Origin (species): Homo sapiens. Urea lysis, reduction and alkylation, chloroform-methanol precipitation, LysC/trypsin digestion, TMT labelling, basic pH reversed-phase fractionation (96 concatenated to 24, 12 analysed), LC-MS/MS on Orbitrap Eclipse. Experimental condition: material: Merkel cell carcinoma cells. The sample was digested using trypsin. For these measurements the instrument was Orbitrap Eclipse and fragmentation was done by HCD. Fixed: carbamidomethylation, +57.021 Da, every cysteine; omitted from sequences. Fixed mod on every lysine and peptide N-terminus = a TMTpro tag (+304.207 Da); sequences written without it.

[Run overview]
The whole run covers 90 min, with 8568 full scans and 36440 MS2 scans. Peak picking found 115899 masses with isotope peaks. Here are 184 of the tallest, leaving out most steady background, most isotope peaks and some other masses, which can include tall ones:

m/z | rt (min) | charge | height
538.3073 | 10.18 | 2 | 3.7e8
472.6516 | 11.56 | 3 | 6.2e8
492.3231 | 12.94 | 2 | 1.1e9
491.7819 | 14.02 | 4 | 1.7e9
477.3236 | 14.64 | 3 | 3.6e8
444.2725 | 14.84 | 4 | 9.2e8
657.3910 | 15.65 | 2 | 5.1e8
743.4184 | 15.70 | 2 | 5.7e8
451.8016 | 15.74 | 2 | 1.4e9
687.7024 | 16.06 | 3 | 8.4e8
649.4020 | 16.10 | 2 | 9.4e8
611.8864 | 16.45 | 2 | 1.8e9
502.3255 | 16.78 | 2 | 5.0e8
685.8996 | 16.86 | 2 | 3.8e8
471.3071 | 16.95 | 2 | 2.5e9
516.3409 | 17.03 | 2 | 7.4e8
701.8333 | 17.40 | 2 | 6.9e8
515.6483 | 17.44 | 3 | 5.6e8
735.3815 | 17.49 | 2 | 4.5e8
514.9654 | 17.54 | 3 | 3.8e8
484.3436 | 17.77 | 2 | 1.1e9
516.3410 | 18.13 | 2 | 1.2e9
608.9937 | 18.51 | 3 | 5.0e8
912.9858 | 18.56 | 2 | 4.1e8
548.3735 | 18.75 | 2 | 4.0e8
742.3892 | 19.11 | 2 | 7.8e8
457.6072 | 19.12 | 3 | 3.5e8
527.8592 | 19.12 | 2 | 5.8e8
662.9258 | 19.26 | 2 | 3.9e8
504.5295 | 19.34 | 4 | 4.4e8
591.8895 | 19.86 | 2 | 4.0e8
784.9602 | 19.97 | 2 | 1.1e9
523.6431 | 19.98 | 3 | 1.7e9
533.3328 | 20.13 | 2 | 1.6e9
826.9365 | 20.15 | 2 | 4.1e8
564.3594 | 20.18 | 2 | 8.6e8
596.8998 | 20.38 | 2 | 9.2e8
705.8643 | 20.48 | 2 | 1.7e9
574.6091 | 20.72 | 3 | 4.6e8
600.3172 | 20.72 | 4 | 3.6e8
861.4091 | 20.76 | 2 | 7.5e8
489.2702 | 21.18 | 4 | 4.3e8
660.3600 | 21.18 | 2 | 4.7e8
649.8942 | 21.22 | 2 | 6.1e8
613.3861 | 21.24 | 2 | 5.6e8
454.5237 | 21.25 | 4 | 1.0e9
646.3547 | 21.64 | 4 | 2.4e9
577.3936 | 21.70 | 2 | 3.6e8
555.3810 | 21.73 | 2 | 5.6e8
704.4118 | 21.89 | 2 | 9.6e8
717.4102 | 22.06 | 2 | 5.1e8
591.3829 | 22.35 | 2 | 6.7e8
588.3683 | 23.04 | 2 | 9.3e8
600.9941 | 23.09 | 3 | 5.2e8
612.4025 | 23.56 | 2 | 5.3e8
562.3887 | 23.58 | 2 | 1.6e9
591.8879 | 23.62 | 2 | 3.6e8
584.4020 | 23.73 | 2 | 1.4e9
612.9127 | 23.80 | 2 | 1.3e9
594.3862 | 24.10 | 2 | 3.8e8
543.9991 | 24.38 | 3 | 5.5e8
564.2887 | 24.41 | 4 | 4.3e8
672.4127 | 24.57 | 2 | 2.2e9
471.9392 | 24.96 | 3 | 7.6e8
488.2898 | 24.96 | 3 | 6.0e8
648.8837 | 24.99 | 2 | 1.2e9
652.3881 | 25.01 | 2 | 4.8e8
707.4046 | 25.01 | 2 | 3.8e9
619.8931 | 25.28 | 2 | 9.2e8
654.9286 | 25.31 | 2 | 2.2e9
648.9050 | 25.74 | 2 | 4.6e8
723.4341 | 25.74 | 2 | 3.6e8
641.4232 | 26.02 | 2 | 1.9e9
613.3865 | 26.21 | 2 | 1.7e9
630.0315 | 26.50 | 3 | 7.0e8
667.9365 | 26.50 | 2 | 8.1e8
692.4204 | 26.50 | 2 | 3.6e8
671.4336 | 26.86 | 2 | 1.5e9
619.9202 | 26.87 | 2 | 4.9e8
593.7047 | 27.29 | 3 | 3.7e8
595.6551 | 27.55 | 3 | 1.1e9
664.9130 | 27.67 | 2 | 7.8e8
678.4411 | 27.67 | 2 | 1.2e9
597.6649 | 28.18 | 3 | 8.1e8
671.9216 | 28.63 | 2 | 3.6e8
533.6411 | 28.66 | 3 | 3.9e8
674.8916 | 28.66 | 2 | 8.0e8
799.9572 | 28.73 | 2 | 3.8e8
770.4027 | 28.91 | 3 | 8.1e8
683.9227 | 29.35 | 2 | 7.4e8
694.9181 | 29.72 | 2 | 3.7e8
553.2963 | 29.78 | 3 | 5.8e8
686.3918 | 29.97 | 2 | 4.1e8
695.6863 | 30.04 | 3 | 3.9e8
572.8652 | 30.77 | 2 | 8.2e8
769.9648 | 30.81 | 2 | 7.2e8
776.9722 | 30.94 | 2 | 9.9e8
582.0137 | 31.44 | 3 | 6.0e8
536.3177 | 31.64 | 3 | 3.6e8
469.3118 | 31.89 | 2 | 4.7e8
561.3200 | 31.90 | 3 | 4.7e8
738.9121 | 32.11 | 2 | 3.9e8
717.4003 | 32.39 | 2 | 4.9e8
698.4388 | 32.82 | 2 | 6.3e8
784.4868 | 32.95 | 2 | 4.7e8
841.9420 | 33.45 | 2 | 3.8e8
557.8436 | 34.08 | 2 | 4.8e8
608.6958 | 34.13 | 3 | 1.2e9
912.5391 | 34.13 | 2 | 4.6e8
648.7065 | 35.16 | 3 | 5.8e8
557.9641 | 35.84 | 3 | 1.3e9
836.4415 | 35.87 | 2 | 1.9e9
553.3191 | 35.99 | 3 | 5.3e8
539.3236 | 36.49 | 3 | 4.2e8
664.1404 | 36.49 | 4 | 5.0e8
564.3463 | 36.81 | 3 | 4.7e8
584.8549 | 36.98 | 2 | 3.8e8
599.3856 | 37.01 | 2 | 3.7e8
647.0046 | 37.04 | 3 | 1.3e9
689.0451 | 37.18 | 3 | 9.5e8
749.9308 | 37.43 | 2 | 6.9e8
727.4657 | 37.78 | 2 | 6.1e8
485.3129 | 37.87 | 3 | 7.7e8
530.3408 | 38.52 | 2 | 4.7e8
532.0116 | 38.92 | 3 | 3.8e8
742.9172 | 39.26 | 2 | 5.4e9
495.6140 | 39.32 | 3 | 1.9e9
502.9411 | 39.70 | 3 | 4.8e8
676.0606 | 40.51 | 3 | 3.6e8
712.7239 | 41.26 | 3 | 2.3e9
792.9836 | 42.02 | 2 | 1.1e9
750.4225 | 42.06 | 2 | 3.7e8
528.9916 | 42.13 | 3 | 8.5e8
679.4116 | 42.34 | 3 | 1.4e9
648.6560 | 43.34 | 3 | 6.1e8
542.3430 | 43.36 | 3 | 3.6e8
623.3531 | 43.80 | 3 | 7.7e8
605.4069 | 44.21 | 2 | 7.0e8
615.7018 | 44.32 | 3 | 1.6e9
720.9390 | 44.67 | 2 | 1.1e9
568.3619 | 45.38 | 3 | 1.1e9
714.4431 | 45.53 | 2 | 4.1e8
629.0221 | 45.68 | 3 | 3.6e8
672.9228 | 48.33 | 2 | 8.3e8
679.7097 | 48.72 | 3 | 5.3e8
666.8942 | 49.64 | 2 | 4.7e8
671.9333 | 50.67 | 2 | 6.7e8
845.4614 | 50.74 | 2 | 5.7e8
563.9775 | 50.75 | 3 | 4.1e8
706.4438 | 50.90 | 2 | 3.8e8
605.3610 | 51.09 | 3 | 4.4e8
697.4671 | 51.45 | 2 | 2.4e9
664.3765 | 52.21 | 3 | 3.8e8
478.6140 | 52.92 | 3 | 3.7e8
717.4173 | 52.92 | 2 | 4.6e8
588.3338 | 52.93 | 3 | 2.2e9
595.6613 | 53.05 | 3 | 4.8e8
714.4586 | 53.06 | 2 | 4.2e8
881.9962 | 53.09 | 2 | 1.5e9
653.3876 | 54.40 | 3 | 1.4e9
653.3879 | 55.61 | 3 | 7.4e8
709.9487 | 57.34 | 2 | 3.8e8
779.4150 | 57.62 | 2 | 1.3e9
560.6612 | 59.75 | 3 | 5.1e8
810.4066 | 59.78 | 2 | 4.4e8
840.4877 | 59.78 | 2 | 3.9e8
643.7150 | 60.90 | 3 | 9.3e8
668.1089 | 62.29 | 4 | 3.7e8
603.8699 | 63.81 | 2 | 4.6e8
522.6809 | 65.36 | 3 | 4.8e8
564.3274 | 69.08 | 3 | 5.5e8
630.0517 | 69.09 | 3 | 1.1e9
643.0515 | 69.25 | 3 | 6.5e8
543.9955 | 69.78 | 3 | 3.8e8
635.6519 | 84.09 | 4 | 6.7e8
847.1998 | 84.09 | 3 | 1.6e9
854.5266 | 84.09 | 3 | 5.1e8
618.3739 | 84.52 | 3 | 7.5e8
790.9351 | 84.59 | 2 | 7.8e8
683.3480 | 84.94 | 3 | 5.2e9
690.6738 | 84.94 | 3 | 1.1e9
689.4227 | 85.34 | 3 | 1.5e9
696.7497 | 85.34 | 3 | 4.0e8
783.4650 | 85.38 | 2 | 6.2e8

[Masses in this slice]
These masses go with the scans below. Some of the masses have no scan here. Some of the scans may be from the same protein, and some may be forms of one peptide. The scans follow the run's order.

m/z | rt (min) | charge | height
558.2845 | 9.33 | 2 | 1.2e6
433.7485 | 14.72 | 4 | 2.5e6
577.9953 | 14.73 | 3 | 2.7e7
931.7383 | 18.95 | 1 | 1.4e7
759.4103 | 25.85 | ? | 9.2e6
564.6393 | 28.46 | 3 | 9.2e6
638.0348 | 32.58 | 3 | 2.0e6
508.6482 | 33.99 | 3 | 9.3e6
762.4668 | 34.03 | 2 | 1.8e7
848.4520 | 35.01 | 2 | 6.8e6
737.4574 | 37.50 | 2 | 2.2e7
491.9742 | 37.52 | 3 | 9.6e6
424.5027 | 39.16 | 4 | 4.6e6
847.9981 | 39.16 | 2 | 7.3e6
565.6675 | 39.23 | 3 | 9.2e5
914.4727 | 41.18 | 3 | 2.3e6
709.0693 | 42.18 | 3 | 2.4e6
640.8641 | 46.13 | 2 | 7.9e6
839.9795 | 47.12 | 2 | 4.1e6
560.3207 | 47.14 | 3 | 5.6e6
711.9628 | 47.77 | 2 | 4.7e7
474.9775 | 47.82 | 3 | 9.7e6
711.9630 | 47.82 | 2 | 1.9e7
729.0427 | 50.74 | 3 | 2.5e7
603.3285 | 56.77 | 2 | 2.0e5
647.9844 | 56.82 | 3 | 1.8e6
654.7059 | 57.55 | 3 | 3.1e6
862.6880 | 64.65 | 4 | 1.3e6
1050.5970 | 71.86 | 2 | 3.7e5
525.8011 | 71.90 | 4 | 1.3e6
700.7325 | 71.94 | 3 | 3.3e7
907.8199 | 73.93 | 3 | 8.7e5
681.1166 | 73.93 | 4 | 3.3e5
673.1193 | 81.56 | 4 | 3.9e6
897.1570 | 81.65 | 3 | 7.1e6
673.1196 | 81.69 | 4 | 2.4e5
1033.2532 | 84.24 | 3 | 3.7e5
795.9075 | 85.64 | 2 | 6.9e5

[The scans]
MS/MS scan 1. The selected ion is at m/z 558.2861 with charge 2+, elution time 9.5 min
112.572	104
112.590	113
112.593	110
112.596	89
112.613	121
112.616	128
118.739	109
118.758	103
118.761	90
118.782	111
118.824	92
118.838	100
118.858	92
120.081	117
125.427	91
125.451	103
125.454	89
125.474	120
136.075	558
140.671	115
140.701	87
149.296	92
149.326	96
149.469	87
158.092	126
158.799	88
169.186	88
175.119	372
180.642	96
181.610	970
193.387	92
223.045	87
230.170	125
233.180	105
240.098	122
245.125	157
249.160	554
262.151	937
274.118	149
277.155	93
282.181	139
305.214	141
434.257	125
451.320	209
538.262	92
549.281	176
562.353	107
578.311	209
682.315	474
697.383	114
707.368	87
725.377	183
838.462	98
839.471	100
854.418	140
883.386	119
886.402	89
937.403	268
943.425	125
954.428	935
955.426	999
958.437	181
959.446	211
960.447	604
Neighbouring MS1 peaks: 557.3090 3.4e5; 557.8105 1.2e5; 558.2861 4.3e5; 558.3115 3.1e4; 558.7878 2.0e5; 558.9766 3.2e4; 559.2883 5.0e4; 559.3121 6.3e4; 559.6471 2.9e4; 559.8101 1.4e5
Labelled peaks:
mz,ion
262.151,y2
682.315,y6
175.119,y1
578.311,b3
725.377,b4
549.281,prec-H2O++
245.125,y2-NH3
305.214,tag ion
854.418,b5
158.092,y1-NH3
434.257,b1
120.081,Imm-F
697.383,a4
538.262,y4
707.368,b4-H2O
Top candidate: EGSFESR
Chance of being right: 95%
Close rivals: n/a
Source protein: 1-phosphatidylinositol 4,5-bisphosphate phosphodiesterase gamma-1 (PLCG1, P19174)

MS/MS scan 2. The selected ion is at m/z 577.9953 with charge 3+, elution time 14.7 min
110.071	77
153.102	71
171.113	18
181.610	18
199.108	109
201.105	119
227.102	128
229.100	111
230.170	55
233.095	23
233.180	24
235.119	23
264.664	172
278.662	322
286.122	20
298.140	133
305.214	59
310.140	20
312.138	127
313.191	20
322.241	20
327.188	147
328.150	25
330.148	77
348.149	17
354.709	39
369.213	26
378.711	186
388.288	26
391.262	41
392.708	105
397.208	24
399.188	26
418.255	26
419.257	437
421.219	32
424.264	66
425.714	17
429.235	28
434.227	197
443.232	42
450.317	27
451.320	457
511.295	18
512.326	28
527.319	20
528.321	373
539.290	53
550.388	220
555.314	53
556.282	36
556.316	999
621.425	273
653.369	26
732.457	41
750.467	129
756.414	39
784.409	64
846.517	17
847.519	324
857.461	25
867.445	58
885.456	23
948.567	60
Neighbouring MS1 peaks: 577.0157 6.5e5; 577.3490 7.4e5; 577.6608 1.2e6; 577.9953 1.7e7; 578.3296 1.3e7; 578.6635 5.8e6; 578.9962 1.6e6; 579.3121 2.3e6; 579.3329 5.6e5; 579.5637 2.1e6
Labelled peaks:
mz,ion
556.316,b2
451.320,y1
419.257,b1
528.321,a2
847.519,y5
278.662,b2++
621.425,y3
550.388,y2
434.227,b5-H2O++
327.188,b3++
298.140,internal PEA
750.467,y4
227.102,internal PE
312.138,internal PMT-H2O
201.105,internal PM-CO
229.100,internal PM
199.108,internal TP
392.708,b4++
110.071,Imm-H
330.148,internal PMT
424.264,y5++
784.409,b4
948.567,y6
305.214,tag ion
867.445,b5-H2O
539.290,b2-NH3
443.232,b5++
391.262,a1
732.457,y4-H2O
756.414,a4
556.282,b7++
653.369,b3
399.188,internal TPEA
857.461,a5
328.150,internal TPE
397.208,internal PEAV
885.456,b5
235.119,internal HP
233.095,internal MT
310.140,internal TPE-H2O
171.113,internal AV
Top candidate: NHPMTPEAVK
Chance of being right: 99%
Close rivals: n/a
Source protein: Peroxisomal multifunctional enzyme type 2 (HSD17B4, P51659)

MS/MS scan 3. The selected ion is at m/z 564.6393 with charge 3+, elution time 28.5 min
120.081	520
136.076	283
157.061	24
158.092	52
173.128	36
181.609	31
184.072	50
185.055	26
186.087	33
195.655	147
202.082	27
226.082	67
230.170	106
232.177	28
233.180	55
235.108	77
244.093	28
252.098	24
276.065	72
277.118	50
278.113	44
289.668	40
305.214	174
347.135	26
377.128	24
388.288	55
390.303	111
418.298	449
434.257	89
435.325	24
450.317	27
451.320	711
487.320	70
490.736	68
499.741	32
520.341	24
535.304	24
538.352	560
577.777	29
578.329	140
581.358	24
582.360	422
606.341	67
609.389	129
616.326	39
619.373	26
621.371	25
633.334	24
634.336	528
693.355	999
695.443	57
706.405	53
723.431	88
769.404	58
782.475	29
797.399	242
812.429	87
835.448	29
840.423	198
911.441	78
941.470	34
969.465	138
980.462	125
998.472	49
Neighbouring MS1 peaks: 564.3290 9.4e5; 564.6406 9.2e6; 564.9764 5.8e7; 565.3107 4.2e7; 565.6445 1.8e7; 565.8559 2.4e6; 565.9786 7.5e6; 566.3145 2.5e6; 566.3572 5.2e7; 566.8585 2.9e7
Labelled peaks:
mz,ion
693.355,b3
451.320,y1
538.352,y2
120.081,Imm-F
418.298,b1
840.423,b4
305.214,tag ion
578.329,b2
969.465,b5
609.389,y3
390.303,a1
723.431,y4
812.429,a4
276.065,internal CD
226.082,internal EN-H2O
706.405,y4-NH3
158.092,internal NA-CO
277.118,internal FE
941.470,a5
186.087,internal NA
835.448,y5-NH3
244.093,internal EN
520.341,y2-H2O
Top candidate: ICDFENASK
Chance of being right: 90%
Close rivals: n/a
Source protein: Peroxisomal multifunctional enzyme type 2 (HSD17B4, P51659)

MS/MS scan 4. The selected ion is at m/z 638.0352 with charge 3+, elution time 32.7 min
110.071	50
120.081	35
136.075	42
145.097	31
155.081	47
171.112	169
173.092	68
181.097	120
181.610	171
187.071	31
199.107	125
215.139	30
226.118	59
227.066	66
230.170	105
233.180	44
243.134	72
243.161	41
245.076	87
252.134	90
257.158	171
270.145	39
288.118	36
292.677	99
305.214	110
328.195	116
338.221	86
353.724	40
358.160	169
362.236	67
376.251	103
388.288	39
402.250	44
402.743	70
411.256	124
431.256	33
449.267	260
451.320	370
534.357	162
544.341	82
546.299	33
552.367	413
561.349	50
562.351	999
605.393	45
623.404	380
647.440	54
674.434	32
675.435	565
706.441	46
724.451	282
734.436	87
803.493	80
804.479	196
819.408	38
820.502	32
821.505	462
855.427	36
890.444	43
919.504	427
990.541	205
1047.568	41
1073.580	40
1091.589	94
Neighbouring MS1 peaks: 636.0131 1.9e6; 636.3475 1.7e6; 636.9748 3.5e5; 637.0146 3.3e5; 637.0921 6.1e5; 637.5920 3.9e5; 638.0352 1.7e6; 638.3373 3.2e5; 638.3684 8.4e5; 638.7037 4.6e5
Labelled peaks:
mz,ion
562.351,b3
675.435,b4
821.505,y5
919.504,b6
552.367,y2
623.404,y3
451.320,y1
724.451,y4
449.267,b2
990.541,b7
804.479,b5
358.160,internal LED
171.112,internal TP-CO
534.357,a3
199.107,internal TP
411.256,y5++
181.097,internal TP-H2O
305.214,tag ion
1091.589,b8
252.134,internal ATP-H2O
245.076,internal ED
544.341,b3-H2O
803.493,y5-H2O
243.134,internal LE
402.743,y5-NH3++
173.092,internal AT
362.236,b1
227.066,internal ED-H2O
647.440,a4
155.081,internal AT-H2O
706.441,y4-H2O
605.393,y3-H2O
402.250,y5-H2O++
353.724,y4-H2O++
1073.580,b8-H2O
270.145,internal ATP
288.118,internal DAT
431.256,b2-H2O
546.299,y8-NH3++
187.071,internal DA
145.097,internal AT-CO
215.139,internal LE-CO
Top candidate: GSILEDATPTATK
Chance of being right: 99%
Close rivals: n/a
Source protein: Signal-induced proliferation-associated 1-like protein 3 (SIPA1L3, O60292)

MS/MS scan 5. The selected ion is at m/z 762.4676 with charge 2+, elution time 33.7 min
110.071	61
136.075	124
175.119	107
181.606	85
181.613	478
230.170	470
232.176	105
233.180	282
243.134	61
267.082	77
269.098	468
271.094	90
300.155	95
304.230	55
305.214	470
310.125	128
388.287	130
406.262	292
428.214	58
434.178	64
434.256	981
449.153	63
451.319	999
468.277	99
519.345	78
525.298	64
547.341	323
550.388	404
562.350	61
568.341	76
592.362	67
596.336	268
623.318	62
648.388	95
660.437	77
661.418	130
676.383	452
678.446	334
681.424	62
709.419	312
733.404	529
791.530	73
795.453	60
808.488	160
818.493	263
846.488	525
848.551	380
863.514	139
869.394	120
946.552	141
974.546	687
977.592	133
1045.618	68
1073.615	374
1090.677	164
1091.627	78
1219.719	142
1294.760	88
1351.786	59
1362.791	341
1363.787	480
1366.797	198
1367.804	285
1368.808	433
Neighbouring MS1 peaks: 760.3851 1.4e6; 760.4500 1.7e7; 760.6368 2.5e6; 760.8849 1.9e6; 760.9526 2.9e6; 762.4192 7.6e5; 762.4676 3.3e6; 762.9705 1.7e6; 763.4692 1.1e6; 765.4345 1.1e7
Labelled peaks:
mz,ion
451.319,y1
434.256,b1
974.546,b6
733.404,b4
846.488,b5
305.214,tag ion
676.383,b3
550.388,y2
848.551,y5
1073.615,b7
678.446,y3
547.341,b2
406.262,a1
818.493,a5
1090.677,y7
946.552,a6
977.592,y6
661.418,y3-NH3
648.388,a3
300.155,internal LEG
519.345,a2
660.437,y3-H2O
791.530,y4
1045.618,a7
243.134,internal LE
428.214,internal EGLQ
Top candidate: ELEGLQVK
Chance of being right: 99%
Close rivals: n/a
Source protein: Alpha-taxilin (TXLNA, P40222)

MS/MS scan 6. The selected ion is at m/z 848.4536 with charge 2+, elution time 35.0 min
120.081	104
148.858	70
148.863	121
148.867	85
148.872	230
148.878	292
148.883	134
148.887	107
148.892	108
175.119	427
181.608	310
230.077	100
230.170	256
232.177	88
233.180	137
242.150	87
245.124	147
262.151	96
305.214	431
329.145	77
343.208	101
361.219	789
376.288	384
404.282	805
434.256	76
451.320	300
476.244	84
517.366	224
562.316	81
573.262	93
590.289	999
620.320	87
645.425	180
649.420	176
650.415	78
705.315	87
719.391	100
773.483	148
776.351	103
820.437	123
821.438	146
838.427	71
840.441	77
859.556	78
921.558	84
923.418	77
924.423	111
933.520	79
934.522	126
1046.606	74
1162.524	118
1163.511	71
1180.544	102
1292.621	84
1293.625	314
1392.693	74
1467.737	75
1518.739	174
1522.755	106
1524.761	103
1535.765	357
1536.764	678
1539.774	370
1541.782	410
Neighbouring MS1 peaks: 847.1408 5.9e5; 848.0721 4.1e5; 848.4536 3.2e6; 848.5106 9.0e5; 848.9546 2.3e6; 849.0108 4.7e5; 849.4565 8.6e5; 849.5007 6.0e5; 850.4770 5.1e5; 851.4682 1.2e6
Labelled peaks:
mz,ion
590.289,y5
404.282,b1
361.219,y3
305.214,tag ion
175.119,y1
376.288,a1
517.366,b2
645.425,b3
773.483,b4
245.124,y2-NH3
120.081,Imm-F
776.351,y7
343.208,y3-H2O
230.077,internal DN
262.151,y2
573.262,y5-NH3
705.315,y6
242.150,internal LQ
476.244,y4
1292.621,y11
329.145,internal NDV
923.418,y8
Top candidate: VLQQFADNDVSR
Chance of being right: 99%
Close rivals: n/a
Source protein: Peroxisomal multifunctional enzyme type 2 (HSD17B4, P51659)

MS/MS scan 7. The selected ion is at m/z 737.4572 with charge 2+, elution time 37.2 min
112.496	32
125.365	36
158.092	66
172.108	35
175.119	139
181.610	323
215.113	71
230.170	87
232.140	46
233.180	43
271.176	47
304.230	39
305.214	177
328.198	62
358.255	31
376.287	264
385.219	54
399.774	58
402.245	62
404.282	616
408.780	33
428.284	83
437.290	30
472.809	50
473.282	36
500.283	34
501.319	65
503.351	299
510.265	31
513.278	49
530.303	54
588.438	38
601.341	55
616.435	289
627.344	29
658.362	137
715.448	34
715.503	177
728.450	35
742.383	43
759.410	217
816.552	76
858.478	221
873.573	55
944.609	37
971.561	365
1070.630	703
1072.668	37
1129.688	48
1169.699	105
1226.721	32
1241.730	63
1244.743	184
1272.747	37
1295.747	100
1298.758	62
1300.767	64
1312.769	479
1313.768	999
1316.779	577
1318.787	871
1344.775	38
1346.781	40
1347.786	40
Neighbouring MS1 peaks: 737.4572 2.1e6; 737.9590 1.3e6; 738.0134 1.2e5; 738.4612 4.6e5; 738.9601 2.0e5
Labelled peaks:
mz,ion
1070.630,y12
404.282,b1
971.561,y11
503.351,b2
616.435,b3
376.287,a1
858.478,y10
759.410,y9
305.214,tag ion
715.503,b4
175.119,y1
658.362,y8
816.552,b5
215.113,y2-NH3
158.092,y1-NH3
328.198,y3-NH3
402.245,y4
601.341,y7
873.573,b6
530.303,y6
385.219,y4-NH3
513.278,y6-NH3
1129.688,b10
232.140,y2
742.383,y9-NH3
588.438,a3
944.609,b7
1072.668,b9
473.282,y5
728.450,prec-H2O++
Top candidate: VVLVTGAGAGLGR
Chance of being right: 99%
Close rivals: n/a
Source protein: Peroxisomal multifunctional enzyme type 2 (HSD17B4, P51659)

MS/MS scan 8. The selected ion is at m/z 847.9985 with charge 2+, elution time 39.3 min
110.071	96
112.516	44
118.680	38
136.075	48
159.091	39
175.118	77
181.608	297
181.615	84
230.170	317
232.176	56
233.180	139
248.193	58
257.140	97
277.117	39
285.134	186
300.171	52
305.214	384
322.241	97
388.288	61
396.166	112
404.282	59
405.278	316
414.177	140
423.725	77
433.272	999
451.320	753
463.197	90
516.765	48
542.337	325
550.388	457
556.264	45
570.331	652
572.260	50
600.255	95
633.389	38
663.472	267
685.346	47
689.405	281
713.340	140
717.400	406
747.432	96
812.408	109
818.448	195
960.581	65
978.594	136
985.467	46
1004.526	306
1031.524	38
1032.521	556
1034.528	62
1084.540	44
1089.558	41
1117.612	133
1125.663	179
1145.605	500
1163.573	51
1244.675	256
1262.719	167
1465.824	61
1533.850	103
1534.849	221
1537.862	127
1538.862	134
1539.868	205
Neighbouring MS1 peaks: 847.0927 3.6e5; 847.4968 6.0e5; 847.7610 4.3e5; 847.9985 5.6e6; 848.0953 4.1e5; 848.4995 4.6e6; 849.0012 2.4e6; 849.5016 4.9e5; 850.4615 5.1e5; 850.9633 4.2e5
Labelled peaks:
mz,ion
433.272,b1
451.320,y1
570.331,b2
1032.521,b5
1145.605,b6
550.388,y2
717.400,b3
305.214,tag ion
542.337,a2
405.278,a1
1004.526,a5
689.405,a3
663.472,y3
1244.675,b7
285.134,internal HF
1125.663,y6
1262.719,y7
414.177,internal HFE
978.594,y5
1117.612,a6
396.166,internal HFE-H2O
257.140,internal HF-CO
110.071,Imm-H
600.255,internal HFEW
463.197,internal FEW
423.725,b4++
960.581,y5-H2O
300.171,internal WL
516.765,b5++
159.091,Imm-W
277.117,internal FE
Top candidate: QHFEWLVK
Chance of being right: 99%
Close rivals: n/a
Source protein: Prolyl endopeptidase (PREP, P48147)

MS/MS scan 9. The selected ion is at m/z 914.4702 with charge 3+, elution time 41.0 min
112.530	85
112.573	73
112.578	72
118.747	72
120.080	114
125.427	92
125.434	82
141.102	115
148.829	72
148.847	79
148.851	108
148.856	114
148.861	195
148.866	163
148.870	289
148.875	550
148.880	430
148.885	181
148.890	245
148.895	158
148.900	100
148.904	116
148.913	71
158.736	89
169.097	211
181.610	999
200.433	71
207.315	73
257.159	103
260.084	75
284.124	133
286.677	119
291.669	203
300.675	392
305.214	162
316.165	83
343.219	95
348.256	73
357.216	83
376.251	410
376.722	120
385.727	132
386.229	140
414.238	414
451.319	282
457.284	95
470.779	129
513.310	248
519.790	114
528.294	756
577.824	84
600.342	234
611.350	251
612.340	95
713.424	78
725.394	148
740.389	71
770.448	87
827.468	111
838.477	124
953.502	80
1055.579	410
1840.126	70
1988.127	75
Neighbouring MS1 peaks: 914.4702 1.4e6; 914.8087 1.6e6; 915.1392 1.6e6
Labelled peaks:
mz,ion
528.294,b8++
414.238,b6++
376.251,b1
1055.579,b8
300.675,b3++
451.319,y1
611.350,y2
513.310,b2
600.342,b3
169.097,internal PA
291.669,b3-H2O++
305.214,tag ion
725.394,y3
284.124,internal DPA
385.727,b5++
470.779,b7++
838.477,y4
376.722,b5-H2O++
141.102,internal PA-CO
120.080,Imm-F
827.468,b6
257.159,b2++
612.340,b10++
770.448,b5
357.216,b4++
316.165,internal PAF
953.502,y5
713.424,b4
348.256,a1
Top candidate: AHSLGGLDPAFTSTEDLNCK
Chance of being right: 99%
Close rivals: n/a
Source protein: Signal-induced proliferation-associated 1-like protein 3 (SIPA1L3, O60292)

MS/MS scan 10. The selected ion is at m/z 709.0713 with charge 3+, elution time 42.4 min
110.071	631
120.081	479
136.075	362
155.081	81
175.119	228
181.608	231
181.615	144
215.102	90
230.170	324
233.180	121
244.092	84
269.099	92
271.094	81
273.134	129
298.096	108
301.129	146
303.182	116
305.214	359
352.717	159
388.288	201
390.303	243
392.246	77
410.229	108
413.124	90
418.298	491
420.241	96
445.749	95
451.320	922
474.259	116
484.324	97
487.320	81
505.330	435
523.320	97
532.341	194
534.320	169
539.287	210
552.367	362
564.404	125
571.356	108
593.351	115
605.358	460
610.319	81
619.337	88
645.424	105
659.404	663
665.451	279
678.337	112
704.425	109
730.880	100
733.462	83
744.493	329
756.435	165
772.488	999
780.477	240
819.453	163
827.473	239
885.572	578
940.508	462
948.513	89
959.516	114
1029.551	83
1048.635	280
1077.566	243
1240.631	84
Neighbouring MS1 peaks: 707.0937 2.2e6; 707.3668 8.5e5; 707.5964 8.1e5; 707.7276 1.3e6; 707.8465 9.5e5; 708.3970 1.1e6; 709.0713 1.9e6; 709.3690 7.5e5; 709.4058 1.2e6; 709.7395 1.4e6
Labelled peaks:
mz,ion
772.488,b5
451.320,y1
659.404,b4
110.071,Imm-H
885.572,b6
418.298,b1
940.508,y5
505.330,b2
552.367,y2
136.075,Imm-Y
305.214,tag ion
744.493,a5
1048.635,b7
665.451,y3
1077.566,y6
390.303,a1
780.477,y4
539.287,y6++
301.129,internal YH
273.134,internal YH-CO
593.351,b8++
298.096,internal HC
730.880,b10++
413.124,internal HCD
1240.631,y7
155.081,internal PG
487.320,b2-H2O
Top candidate: LSPGIIYHCDLTK
Chance of being right: 99%
Close rivals: n/a
Source protein: Prolyl endopeptidase (PREP, P48147)

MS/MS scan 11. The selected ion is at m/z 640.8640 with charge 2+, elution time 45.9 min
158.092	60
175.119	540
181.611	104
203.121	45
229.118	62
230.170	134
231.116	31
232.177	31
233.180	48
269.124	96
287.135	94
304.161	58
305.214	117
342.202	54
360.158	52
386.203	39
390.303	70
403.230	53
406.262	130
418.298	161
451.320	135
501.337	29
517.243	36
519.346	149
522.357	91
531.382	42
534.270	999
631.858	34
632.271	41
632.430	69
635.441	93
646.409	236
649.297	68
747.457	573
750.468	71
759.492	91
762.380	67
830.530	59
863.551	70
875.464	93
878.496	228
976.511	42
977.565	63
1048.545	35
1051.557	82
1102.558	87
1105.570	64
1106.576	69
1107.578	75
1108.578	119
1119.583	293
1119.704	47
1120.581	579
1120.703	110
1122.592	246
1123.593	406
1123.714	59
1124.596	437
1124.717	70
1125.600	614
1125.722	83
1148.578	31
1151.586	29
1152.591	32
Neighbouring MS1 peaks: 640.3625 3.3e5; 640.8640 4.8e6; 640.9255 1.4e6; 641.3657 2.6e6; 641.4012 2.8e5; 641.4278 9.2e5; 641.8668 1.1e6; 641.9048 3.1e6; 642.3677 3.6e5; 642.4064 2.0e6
Labelled peaks:
mz,ion
534.270,y4
747.457,b4
175.119,y1
878.496,b5
519.346,b2
406.262,b1
305.214,tag ion
287.135,y2-NH3
875.464,y7
632.430,b3
649.297,y5
762.380,y6
977.565,b6
158.092,y1-NH3
304.161,y2
342.202,internal ILD
403.230,y3
360.158,internal LDM
632.271,y5-NH3
386.203,y3-NH3
517.243,y4-NH3
631.858,prec-H2O++
501.337,b2-H2O
Top candidate: TILDMVER
Chance of being right: 99%
Close rivals: n/a
Source protein: Lysine-specific demethylase 4B (KDM4B, O94953)

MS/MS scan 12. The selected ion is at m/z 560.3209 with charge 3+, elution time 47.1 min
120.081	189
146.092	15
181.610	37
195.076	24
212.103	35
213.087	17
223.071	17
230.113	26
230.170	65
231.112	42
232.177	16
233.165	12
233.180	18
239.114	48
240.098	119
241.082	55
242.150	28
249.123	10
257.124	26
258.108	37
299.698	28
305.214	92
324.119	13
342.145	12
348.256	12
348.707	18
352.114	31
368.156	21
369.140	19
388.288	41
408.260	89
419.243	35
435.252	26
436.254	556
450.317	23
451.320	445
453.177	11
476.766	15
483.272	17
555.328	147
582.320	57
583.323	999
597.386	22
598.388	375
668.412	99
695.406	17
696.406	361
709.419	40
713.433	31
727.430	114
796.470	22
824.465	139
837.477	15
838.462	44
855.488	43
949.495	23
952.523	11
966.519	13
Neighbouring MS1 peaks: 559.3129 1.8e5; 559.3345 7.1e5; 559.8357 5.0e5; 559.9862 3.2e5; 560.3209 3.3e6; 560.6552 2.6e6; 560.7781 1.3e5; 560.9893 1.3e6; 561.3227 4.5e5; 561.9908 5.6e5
Labelled peaks:
mz,ion
583.323,b2
436.254,b1
451.320,y1
598.388,y2
696.406,b3
120.081,Imm-F
555.328,a2
824.465,b4
240.098,internal QE-H2O
727.430,y3
668.412,a3
305.214,tag ion
408.260,a1
838.462,y4-NH3
855.488,y4
709.419,y3-H2O
258.108,internal QE
419.243,y4-H2O++
299.698,y2++
242.150,internal IQ
230.113,internal QE-CO
257.124,internal QQ
796.470,a4
483.272,y5-H2O++
837.477,y4-H2O
966.519,y5-NH3
952.523,b5
Top candidate: MFIQQEFK
Chance of being right: 99%
Close rivals: n/a
Source protein: Tripartite motif-containing protein 44 (TRIM44, Q96DX7)

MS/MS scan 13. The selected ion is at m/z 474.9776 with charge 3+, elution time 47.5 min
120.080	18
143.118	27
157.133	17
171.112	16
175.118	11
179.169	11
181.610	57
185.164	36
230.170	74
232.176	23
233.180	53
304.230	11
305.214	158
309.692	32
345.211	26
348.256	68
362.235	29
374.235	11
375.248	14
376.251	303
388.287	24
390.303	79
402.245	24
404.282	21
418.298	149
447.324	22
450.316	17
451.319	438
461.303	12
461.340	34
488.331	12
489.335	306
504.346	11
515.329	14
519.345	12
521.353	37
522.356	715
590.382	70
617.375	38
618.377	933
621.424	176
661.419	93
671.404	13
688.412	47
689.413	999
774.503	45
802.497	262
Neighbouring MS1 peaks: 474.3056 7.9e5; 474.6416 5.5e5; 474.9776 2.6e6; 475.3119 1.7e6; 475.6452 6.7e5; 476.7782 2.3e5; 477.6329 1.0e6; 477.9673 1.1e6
Labelled peaks:
mz,ion
689.413,b4
618.377,b3
522.356,y2
451.319,y1
489.335,b2
376.251,b1
802.497,b5
621.424,y3
305.214,tag ion
661.419,a4
590.382,a3
348.256,a1
774.503,a5
461.340,a2
143.118,internal VA-CO
171.112,internal VA
515.329,y7-H2O++
671.404,b4-H2O
504.346,y2-H2O
Top candidate: ALEALVAK
Chance of being right: 99%
Close rivals: n/a
Source protein: Aldo-keto reductase family 1 member A1 (AKR1A1, P14550)

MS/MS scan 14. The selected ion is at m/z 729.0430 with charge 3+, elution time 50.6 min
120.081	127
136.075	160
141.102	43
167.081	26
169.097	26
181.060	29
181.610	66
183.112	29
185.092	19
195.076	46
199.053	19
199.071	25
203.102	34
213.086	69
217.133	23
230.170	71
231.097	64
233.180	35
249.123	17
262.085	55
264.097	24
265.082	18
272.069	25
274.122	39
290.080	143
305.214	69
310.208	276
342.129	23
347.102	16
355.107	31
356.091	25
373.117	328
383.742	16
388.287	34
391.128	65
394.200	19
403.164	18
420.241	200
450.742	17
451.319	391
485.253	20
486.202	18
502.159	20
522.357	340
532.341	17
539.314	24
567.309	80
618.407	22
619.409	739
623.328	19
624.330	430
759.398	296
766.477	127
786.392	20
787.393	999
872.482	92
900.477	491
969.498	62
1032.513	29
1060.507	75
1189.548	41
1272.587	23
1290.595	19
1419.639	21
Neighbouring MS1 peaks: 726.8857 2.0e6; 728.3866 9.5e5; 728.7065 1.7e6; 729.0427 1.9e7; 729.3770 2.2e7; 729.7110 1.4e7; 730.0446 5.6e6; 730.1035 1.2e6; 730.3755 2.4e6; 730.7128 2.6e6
Labelled peaks:
mz,ion
787.393,b4
619.409,y3
900.477,b5
624.330,b3
451.319,y1
522.357,y2
373.117,internal CET-H2O
759.398,a4
310.208,y3++
420.241,b1
136.075,Imm-Y
290.080,internal CE
766.477,y4
120.081,Imm-F
872.482,a5
567.309,b2
1060.507,b6
213.086,internal ET-H2O
305.214,tag ion
391.128,internal CET
231.097,internal ET
262.085,internal CE-CO
141.102,internal PA-CO
1189.548,b7
274.122,internal IC
203.102,internal ET-CO
1032.513,a6
169.097,internal PA
272.069,internal CE-H2O
539.314,a2
1272.587,b8-H2O
1419.639,b9
1290.595,b8
403.164,internal ICE
383.742,y4++
Top candidate: DFGYICETEFPAK
Chance of being right: 99%
Close rivals: n/a
Source protein: Transcription factor AP-2-beta (TFAP2B, Q92481)

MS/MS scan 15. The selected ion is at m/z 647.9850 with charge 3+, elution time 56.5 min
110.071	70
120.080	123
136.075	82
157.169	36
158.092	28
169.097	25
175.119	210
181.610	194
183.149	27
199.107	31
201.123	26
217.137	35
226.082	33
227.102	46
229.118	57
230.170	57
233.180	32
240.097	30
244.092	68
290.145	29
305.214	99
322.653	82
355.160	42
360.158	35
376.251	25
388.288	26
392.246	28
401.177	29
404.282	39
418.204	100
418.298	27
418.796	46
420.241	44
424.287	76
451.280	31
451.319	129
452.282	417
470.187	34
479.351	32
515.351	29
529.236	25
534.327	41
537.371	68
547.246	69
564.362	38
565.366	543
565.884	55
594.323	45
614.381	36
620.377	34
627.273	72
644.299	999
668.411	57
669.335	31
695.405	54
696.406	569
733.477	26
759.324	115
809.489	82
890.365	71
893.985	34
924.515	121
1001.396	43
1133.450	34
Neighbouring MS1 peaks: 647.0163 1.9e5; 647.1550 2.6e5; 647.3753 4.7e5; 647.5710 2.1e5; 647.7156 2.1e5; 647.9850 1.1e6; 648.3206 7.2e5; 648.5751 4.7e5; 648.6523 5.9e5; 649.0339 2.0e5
Labelled peaks:
mz,ion
644.299,y5
696.406,b3
565.366,b2
452.282,b1
175.119,y1
120.080,Imm-F
924.515,b5
759.324,y6
418.204,y3
305.214,tag ion
322.653,y5++
809.489,b4
424.287,a1
627.273,y5-NH3
890.365,y7
547.246,y4
244.092,internal DQ
537.371,a2
229.118,internal LD
668.411,a3
227.102,internal PE
1001.396,y8-NH3
355.160,internal PEQ
360.158,internal MLD
470.187,internal DPEQ
1133.450,y9
199.107,internal PE-CO
401.177,y3-NH3
290.145,y2
158.092,y1-NH3
201.123,internal LD-CO
529.236,y4-H2O
Top candidate: FIMLDQMDPEQDR
Chance of being right: 99%
Close rivals: n/a
Source protein: DNA replication licensing factor MCM3 (MCM3, P25205)

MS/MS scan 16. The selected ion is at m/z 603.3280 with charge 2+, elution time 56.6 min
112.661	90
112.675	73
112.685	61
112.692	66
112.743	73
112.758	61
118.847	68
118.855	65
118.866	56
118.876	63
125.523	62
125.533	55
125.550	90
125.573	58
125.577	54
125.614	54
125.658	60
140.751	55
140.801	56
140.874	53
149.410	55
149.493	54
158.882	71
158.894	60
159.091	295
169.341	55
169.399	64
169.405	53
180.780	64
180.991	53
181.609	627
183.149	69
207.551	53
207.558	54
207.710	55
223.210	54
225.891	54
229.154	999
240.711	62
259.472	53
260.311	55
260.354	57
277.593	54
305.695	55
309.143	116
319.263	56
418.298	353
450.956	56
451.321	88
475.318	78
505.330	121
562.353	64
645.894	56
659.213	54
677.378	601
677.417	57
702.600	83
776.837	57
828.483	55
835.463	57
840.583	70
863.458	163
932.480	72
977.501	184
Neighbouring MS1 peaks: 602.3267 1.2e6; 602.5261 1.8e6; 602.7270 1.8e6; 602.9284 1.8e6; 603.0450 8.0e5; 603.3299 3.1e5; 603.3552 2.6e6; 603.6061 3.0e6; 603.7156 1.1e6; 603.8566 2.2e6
Labelled peaks:
mz,ion
229.154,y2
677.378,b4
418.298,b1
159.091,Imm-W
977.501,b6
863.458,b5
505.330,b2
562.353,b3
835.463,a5
Top candidate: LSGDWNPL
Chance of being right: 98%
Close rivals: n/a
Source protein: Peroxisomal multifunctional enzyme type 2 (HSD17B4, P51659)

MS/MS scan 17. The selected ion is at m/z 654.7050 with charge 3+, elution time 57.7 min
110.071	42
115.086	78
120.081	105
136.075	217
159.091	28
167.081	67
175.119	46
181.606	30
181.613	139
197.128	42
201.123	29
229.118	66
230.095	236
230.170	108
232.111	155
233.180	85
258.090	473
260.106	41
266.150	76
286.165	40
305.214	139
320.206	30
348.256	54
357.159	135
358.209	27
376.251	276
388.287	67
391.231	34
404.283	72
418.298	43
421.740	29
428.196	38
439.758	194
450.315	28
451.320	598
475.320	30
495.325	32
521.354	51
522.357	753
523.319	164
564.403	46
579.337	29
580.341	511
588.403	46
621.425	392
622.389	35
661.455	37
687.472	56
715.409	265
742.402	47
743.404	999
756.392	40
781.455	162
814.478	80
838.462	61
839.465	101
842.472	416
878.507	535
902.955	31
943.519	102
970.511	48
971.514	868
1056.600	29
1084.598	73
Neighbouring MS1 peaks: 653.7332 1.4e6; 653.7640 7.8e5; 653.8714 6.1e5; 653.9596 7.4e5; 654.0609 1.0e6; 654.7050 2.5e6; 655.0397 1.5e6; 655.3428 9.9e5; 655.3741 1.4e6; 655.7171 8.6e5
Labelled peaks:
mz,ion
743.404,b4
971.514,b6
522.357,y2
451.320,y1
878.507,y5
580.341,b3
258.090,internal PC
842.472,b5
621.425,y3
376.251,b1
715.409,a4
230.095,internal PC-CO
136.075,Imm-Y
439.758,y5++
523.319,b2
781.455,y4
232.111,internal CV-CO
305.214,tag ion
357.159,internal PCV
120.081,Imm-F
943.519,a6
814.478,a5
1084.598,b7
229.118,internal VE
348.256,a1
260.106,internal CV
428.196,internal PCVA
391.231,y4++
495.325,a2
201.123,internal VE-CO
1056.600,a7
Top candidate: AFGYVEIPCVAK
Chance of being right: 99%
Close rivals: n/a
Source protein: Phosphopantothenoylcysteine decarboxylase (PPCDC, Q96CD2)

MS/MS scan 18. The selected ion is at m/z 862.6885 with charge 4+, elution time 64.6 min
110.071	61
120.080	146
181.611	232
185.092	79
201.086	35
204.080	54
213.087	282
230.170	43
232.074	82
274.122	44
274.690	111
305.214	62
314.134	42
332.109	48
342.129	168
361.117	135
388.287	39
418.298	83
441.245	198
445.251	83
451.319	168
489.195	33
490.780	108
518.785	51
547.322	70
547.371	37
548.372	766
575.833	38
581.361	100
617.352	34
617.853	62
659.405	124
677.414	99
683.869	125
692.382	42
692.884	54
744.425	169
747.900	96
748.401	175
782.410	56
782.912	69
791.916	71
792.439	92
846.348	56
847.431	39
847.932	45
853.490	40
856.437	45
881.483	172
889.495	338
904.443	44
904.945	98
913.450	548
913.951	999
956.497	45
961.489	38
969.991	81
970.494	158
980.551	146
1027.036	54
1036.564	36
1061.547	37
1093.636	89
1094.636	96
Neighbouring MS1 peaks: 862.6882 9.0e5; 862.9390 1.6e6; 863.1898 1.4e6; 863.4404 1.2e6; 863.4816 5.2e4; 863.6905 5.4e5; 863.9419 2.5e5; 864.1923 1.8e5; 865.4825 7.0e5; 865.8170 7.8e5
Labelled peaks:
mz,ion
913.951,b13++ iso1
548.372,y2
913.450,b13++
889.495,y5
213.087,internal PD
441.245,b4++
881.483,b4
744.425,b3
451.319,y1
342.129,internal PDE
970.494,b14++ iso1
120.080,Imm-F
980.551,b5
361.117,internal CAE
683.869,b9++
659.405,y3-H2O
274.690,y2++
490.780,b5++
581.361,b2
677.414,y3
747.900,b10++
1094.636,b6 iso1
792.439,y4
1093.636,b6
445.251,y5++
418.298,b1
232.074,internal CA
969.991,b14++
185.092,internal PD-CO
547.322,b6++
782.912,b11-H2O++ iso1
305.214,tag ion
110.071,Imm-H
782.410,b11-H2O++
204.080,internal CA-CO
518.785,y6++
332.109,internal SED
847.932,b12-NH3++ iso1
274.122,internal LC
904.443,b13-H2O++
853.490,a4
847.431,b12-NH3++
575.833,b7++
1036.564,y6
201.086,internal AE
617.352,b8-H2O++
489.195,internal EFPD
Top candidate: LYYHVLGTDQSEDILCAEFPDEPK
Chance of being right: 99%
Close rivals: n/a
Source protein: Prolyl endopeptidase (PREP, P48147)

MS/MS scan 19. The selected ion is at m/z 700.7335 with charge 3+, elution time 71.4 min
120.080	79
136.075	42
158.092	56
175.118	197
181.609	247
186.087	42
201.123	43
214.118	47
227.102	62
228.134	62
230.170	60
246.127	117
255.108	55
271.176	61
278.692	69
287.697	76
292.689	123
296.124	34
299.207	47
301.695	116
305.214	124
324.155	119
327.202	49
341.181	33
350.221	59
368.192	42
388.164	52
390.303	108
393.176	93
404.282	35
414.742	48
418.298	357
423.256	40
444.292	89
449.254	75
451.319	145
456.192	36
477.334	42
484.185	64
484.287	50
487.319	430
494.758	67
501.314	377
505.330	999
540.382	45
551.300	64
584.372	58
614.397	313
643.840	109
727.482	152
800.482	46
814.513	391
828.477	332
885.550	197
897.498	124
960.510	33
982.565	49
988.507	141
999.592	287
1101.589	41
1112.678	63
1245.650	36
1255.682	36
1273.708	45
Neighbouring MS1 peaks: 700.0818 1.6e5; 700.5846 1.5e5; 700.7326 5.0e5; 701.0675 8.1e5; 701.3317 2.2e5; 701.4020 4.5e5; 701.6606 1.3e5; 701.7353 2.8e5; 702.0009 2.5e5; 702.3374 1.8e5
Labelled peaks:
mz,ion
505.330,b2
487.319,b2-H2O
814.513,y8
501.314,y5
418.298,b1
828.477,b5
614.397,y6
999.592,y10
175.118,y1
885.550,y9
727.482,y7
988.507,b6
305.214,tag ion
324.155,internal PPE
390.303,a1
444.292,y4
484.185,internal PPEC
1112.678,y11
228.134,internal LN
227.102,internal PE
271.176,y2-NH3
584.372,b3-H2O
158.092,y1-NH3
388.164,internal CLN
484.287,y5-NH3
327.202,internal LGGV
982.565,y10-NH3
214.118,internal GGV
800.482,a5
201.123,internal SL
186.087,internal NA
477.334,a2
1101.589,b7
1255.682,y12-NH3
960.510,a6
Top candidate: LSPPECLNASLLGGVLR
Chance of being right: 99%
Close rivals: n/a
Source protein: Transcription factor AP-2-beta (TFAP2B, Q92481) (or a close relative)

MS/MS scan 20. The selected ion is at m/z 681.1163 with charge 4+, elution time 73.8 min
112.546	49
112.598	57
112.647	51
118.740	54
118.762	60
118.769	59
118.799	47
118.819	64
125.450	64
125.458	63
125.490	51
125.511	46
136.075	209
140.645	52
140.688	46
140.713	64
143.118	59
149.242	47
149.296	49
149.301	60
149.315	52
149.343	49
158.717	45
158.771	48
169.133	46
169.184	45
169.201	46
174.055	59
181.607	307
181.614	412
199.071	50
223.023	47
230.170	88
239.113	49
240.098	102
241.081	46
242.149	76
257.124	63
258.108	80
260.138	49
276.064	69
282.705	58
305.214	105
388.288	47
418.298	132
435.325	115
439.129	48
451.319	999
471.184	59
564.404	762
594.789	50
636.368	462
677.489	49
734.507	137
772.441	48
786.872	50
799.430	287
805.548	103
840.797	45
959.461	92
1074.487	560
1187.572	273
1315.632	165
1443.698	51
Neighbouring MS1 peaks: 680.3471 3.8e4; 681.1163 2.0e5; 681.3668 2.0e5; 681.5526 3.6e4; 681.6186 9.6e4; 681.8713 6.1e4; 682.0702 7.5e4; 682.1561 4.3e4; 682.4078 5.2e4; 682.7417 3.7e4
Labelled peaks:
mz,ion
451.319,y1
564.404,y2
1074.487,b5
636.368,b2
799.430,b3
1187.572,b6
136.075,Imm-Y
1315.632,b7
734.507,y4
418.298,b1
305.214,tag ion
805.548,y5
240.098,internal QE-H2O
959.461,b4
258.108,internal QE
242.149,internal LQ
276.064,internal CD
257.124,internal QQ
282.705,y2++
1443.698,b8
677.489,y3
439.129,internal YCD
Top candidate: LW[Dioxidation]YCDLQQESSGIAGILK
Chance of being right: 90%
Close rivals: n/a
Source protein: Prolyl endopeptidase (PREP, P48147)

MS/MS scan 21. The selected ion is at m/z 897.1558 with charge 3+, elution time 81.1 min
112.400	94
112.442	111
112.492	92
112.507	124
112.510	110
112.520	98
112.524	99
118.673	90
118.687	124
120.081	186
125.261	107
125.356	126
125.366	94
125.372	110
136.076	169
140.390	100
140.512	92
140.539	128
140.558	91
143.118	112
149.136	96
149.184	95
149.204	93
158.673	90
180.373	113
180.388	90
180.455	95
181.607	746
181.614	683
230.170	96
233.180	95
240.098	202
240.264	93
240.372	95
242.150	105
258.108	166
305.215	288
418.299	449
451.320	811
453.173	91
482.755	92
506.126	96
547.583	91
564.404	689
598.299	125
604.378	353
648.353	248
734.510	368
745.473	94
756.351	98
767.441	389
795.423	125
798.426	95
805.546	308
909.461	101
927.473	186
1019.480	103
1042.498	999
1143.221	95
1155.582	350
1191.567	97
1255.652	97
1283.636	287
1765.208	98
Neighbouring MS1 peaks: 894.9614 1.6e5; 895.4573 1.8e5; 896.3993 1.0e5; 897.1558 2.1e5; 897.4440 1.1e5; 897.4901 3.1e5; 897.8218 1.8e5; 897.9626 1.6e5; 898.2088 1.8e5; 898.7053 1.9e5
Against scan 20, this peptide measures about 31.99 Da lighter. Recurring here: that scan's b1, y1, y2, y4 and y5. Moved by the same mass: that scan's b2 to 604.378, b3 to 767.441, b4 to 927.473, b5 to 1042.498, b6 to 1155.582.
Labelled peaks:
mz,ion
1042.498,b5
451.320,y1
564.404,y2
418.299,b1
767.441,b3
734.510,y4
604.378,b2
1155.582,b6
805.546,y5
305.215,tag ion
1283.636,b7
240.098,internal QE-H2O
927.473,b4
136.076,Imm-Y
258.108,internal QE
242.150,internal LQ
909.461,b4-H2O
1255.652,a7
Top candidate: LWYCDLQQESSGIAGILK
Chance of being right: 99%
Close rivals: n/a
Source protein: Prolyl endopeptidase (PREP, P48147)

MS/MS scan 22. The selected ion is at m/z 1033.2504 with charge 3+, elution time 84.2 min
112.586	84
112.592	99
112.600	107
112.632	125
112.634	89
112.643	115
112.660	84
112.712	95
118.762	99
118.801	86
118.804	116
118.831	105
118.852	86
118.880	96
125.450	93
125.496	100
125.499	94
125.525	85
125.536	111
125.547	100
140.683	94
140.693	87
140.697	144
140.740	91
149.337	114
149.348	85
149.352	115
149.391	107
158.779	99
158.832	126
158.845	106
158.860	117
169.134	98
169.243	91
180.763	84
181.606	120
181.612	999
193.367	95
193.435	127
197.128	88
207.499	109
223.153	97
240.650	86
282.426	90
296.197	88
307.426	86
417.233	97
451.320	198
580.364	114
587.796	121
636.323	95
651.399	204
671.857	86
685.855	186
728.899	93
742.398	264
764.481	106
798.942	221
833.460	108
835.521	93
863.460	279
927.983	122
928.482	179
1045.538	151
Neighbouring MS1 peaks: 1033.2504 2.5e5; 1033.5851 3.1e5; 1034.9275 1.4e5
Labelled peaks:
mz,ion
863.460,b12++
742.398,b10++
798.942,b11++
651.399,y3
451.320,y1
685.855,b9++
928.482,b13++ iso1
1045.538,b6
927.983,b13++
587.796,b7++
580.364,y2
833.460,b4
764.481,y4
417.233,b4++
636.323,b8++
835.521,y5
296.197,internal PVV
Top candidate: AWRDPDEPVLLEEPVVLALAEK
Chance of being right: 99%
Close rivals: n/a
Source protein: Aldo-keto reductase family 1 member A1 (AKR1A1, P14550)

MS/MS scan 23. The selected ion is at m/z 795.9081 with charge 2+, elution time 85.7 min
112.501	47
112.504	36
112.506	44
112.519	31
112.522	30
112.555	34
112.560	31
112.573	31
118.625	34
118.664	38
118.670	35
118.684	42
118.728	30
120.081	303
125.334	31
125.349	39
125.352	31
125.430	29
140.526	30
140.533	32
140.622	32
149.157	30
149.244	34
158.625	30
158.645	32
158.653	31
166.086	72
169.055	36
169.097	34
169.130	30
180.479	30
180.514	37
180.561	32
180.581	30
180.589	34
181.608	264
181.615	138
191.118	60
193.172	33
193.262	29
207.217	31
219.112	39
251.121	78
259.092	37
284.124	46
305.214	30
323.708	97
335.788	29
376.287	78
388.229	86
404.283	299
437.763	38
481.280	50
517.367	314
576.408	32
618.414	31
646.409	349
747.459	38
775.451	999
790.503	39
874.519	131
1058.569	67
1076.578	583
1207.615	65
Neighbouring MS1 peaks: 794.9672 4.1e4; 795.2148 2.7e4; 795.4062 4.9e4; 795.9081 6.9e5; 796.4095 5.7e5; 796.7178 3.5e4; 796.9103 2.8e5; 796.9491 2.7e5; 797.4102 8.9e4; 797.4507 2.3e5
Labelled peaks:
mz,ion
775.451,b4
1076.578,b7
646.409,b3
517.367,b2
120.081,Imm-F
404.283,b1
874.519,b5
376.287,a1
166.086,y1
1058.569,b7-H2O
1207.615,b8
219.112,y2-H2O
747.459,a4
259.092,internal EE
618.414,a3
305.214,tag ion
Top candidate: VIEEVSDMFAF
Chance of being right: 99%
Close rivals: n/a
Source protein: Prolyl endopeptidase (PREP, P48147)

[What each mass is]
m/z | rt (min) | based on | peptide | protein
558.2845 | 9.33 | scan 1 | EGSFESR | PLCG1
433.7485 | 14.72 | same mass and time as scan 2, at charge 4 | NHPMTPEAVK | HSD17B4
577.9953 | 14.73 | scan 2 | NHPMTPEAVK | HSD17B4
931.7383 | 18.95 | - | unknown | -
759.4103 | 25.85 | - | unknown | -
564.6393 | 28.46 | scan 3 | ICDFENASK | HSD17B4
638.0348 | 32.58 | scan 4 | GSILEDATPTATK | SIPA1L3
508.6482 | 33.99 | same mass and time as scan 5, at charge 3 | ELEGLQVK | TXLNA
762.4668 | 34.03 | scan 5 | ELEGLQVK | TXLNA
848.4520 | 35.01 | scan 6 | VLQQFADNDVSR | HSD17B4
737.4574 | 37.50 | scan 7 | VVLVTGAGAGLGR | HSD17B4
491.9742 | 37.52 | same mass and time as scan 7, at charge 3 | VVLVTGAGAGLGR | HSD17B4
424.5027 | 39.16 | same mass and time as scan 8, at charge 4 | QHFEWLVK | PREP
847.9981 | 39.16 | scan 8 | QHFEWLVK | PREP
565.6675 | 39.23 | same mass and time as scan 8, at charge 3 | QHFEWLVK | PREP
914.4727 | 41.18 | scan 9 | AHSLGGLDPAFTSTEDLNCK | SIPA1L3
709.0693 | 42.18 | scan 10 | LSPGIIYHCDLTK | PREP
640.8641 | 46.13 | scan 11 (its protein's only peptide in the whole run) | TILDMVER | KDM4B (rests on one peptide)
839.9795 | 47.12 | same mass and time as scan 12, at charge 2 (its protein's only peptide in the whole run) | MFIQQEFK | TRIM44 (rests on one peptide)
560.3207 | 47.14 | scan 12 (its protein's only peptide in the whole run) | MFIQQEFK | TRIM44 (rests on one peptide)
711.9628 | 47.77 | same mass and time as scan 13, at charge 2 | ALEALVAK | AKR1A1
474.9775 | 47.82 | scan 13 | ALEALVAK | AKR1A1
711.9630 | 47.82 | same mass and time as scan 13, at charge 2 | ALEALVAK | AKR1A1
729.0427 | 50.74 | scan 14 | DFGYICETEFPAK | TFAP2B
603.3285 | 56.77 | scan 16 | LSGDWNPL | HSD17B4
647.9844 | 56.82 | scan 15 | FIMLDQMDPEQDR | MCM3
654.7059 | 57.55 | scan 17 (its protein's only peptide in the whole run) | AFGYVEIPCVAK | PPCDC (rests on one peptide)
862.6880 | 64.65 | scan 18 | LYYHVLGTDQSEDILCAEFPDEPK | PREP
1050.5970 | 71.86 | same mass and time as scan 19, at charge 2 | LSPPECLNASLLGGVLR | TFAP2B (or a close relative)
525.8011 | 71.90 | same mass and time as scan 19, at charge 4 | LSPPECLNASLLGGVLR | TFAP2B (or a close relative)
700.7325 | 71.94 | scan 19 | LSPPECLNASLLGGVLR | TFAP2B (or a close relative)
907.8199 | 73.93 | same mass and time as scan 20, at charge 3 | LW[Dioxidation]YCDLQQESSGIAGILK | PREP
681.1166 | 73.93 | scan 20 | LW[Dioxidation]YCDLQQESSGIAGILK | PREP
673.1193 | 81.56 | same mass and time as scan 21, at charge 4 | LWYCDLQQESSGIAGILK | PREP
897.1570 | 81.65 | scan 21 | LWYCDLQQESSGIAGILK | PREP
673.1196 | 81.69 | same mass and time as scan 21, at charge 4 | LWYCDLQQESSGIAGILK | PREP
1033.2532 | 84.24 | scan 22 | AWRDPDEPVLLEEPVVLALAEK | AKR1A1
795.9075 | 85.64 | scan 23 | VIEEVSDMFAF | PREP

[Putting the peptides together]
- Scans 2, 3, 6, 7 and 16: 5 peptides of Peroxisomal multifunctional enzyme type 2 (HSD17B4, P51659). These scans cover residues 11-23, 261-270, 276-284, 507-514 and 544-555 of its 736 residues.
- Scans 4 and 9: 2 peptides of Signal-induced proliferation-associated 1-like protein 3 (SIPA1L3, O60292). These scans cover residues 389-408 and 561-573 of its 1781 residues.
- Scans 8, 10, 18, 20, 21 and 23: 5 peptides of Prolyl endopeptidase (PREP, P48147). These scans cover residues 210-233, 261-278, 402-414, 606-613 and 689-699 of its 710 residues.
- Scans 13 and 22: 2 peptides of Aldo-keto reductase family 1 member A1 (AKR1A1, P14550). These scans cover residues 146-153 and 219-240 of its 325 residues.
- Scans 14 and 19: 2 peptides of Transcription factor AP-2-beta (TFAP2B, Q92481). These scans cover residues 257-273 and 322-334 of its 460 residues. 1 of the peptides could also come from a close relative.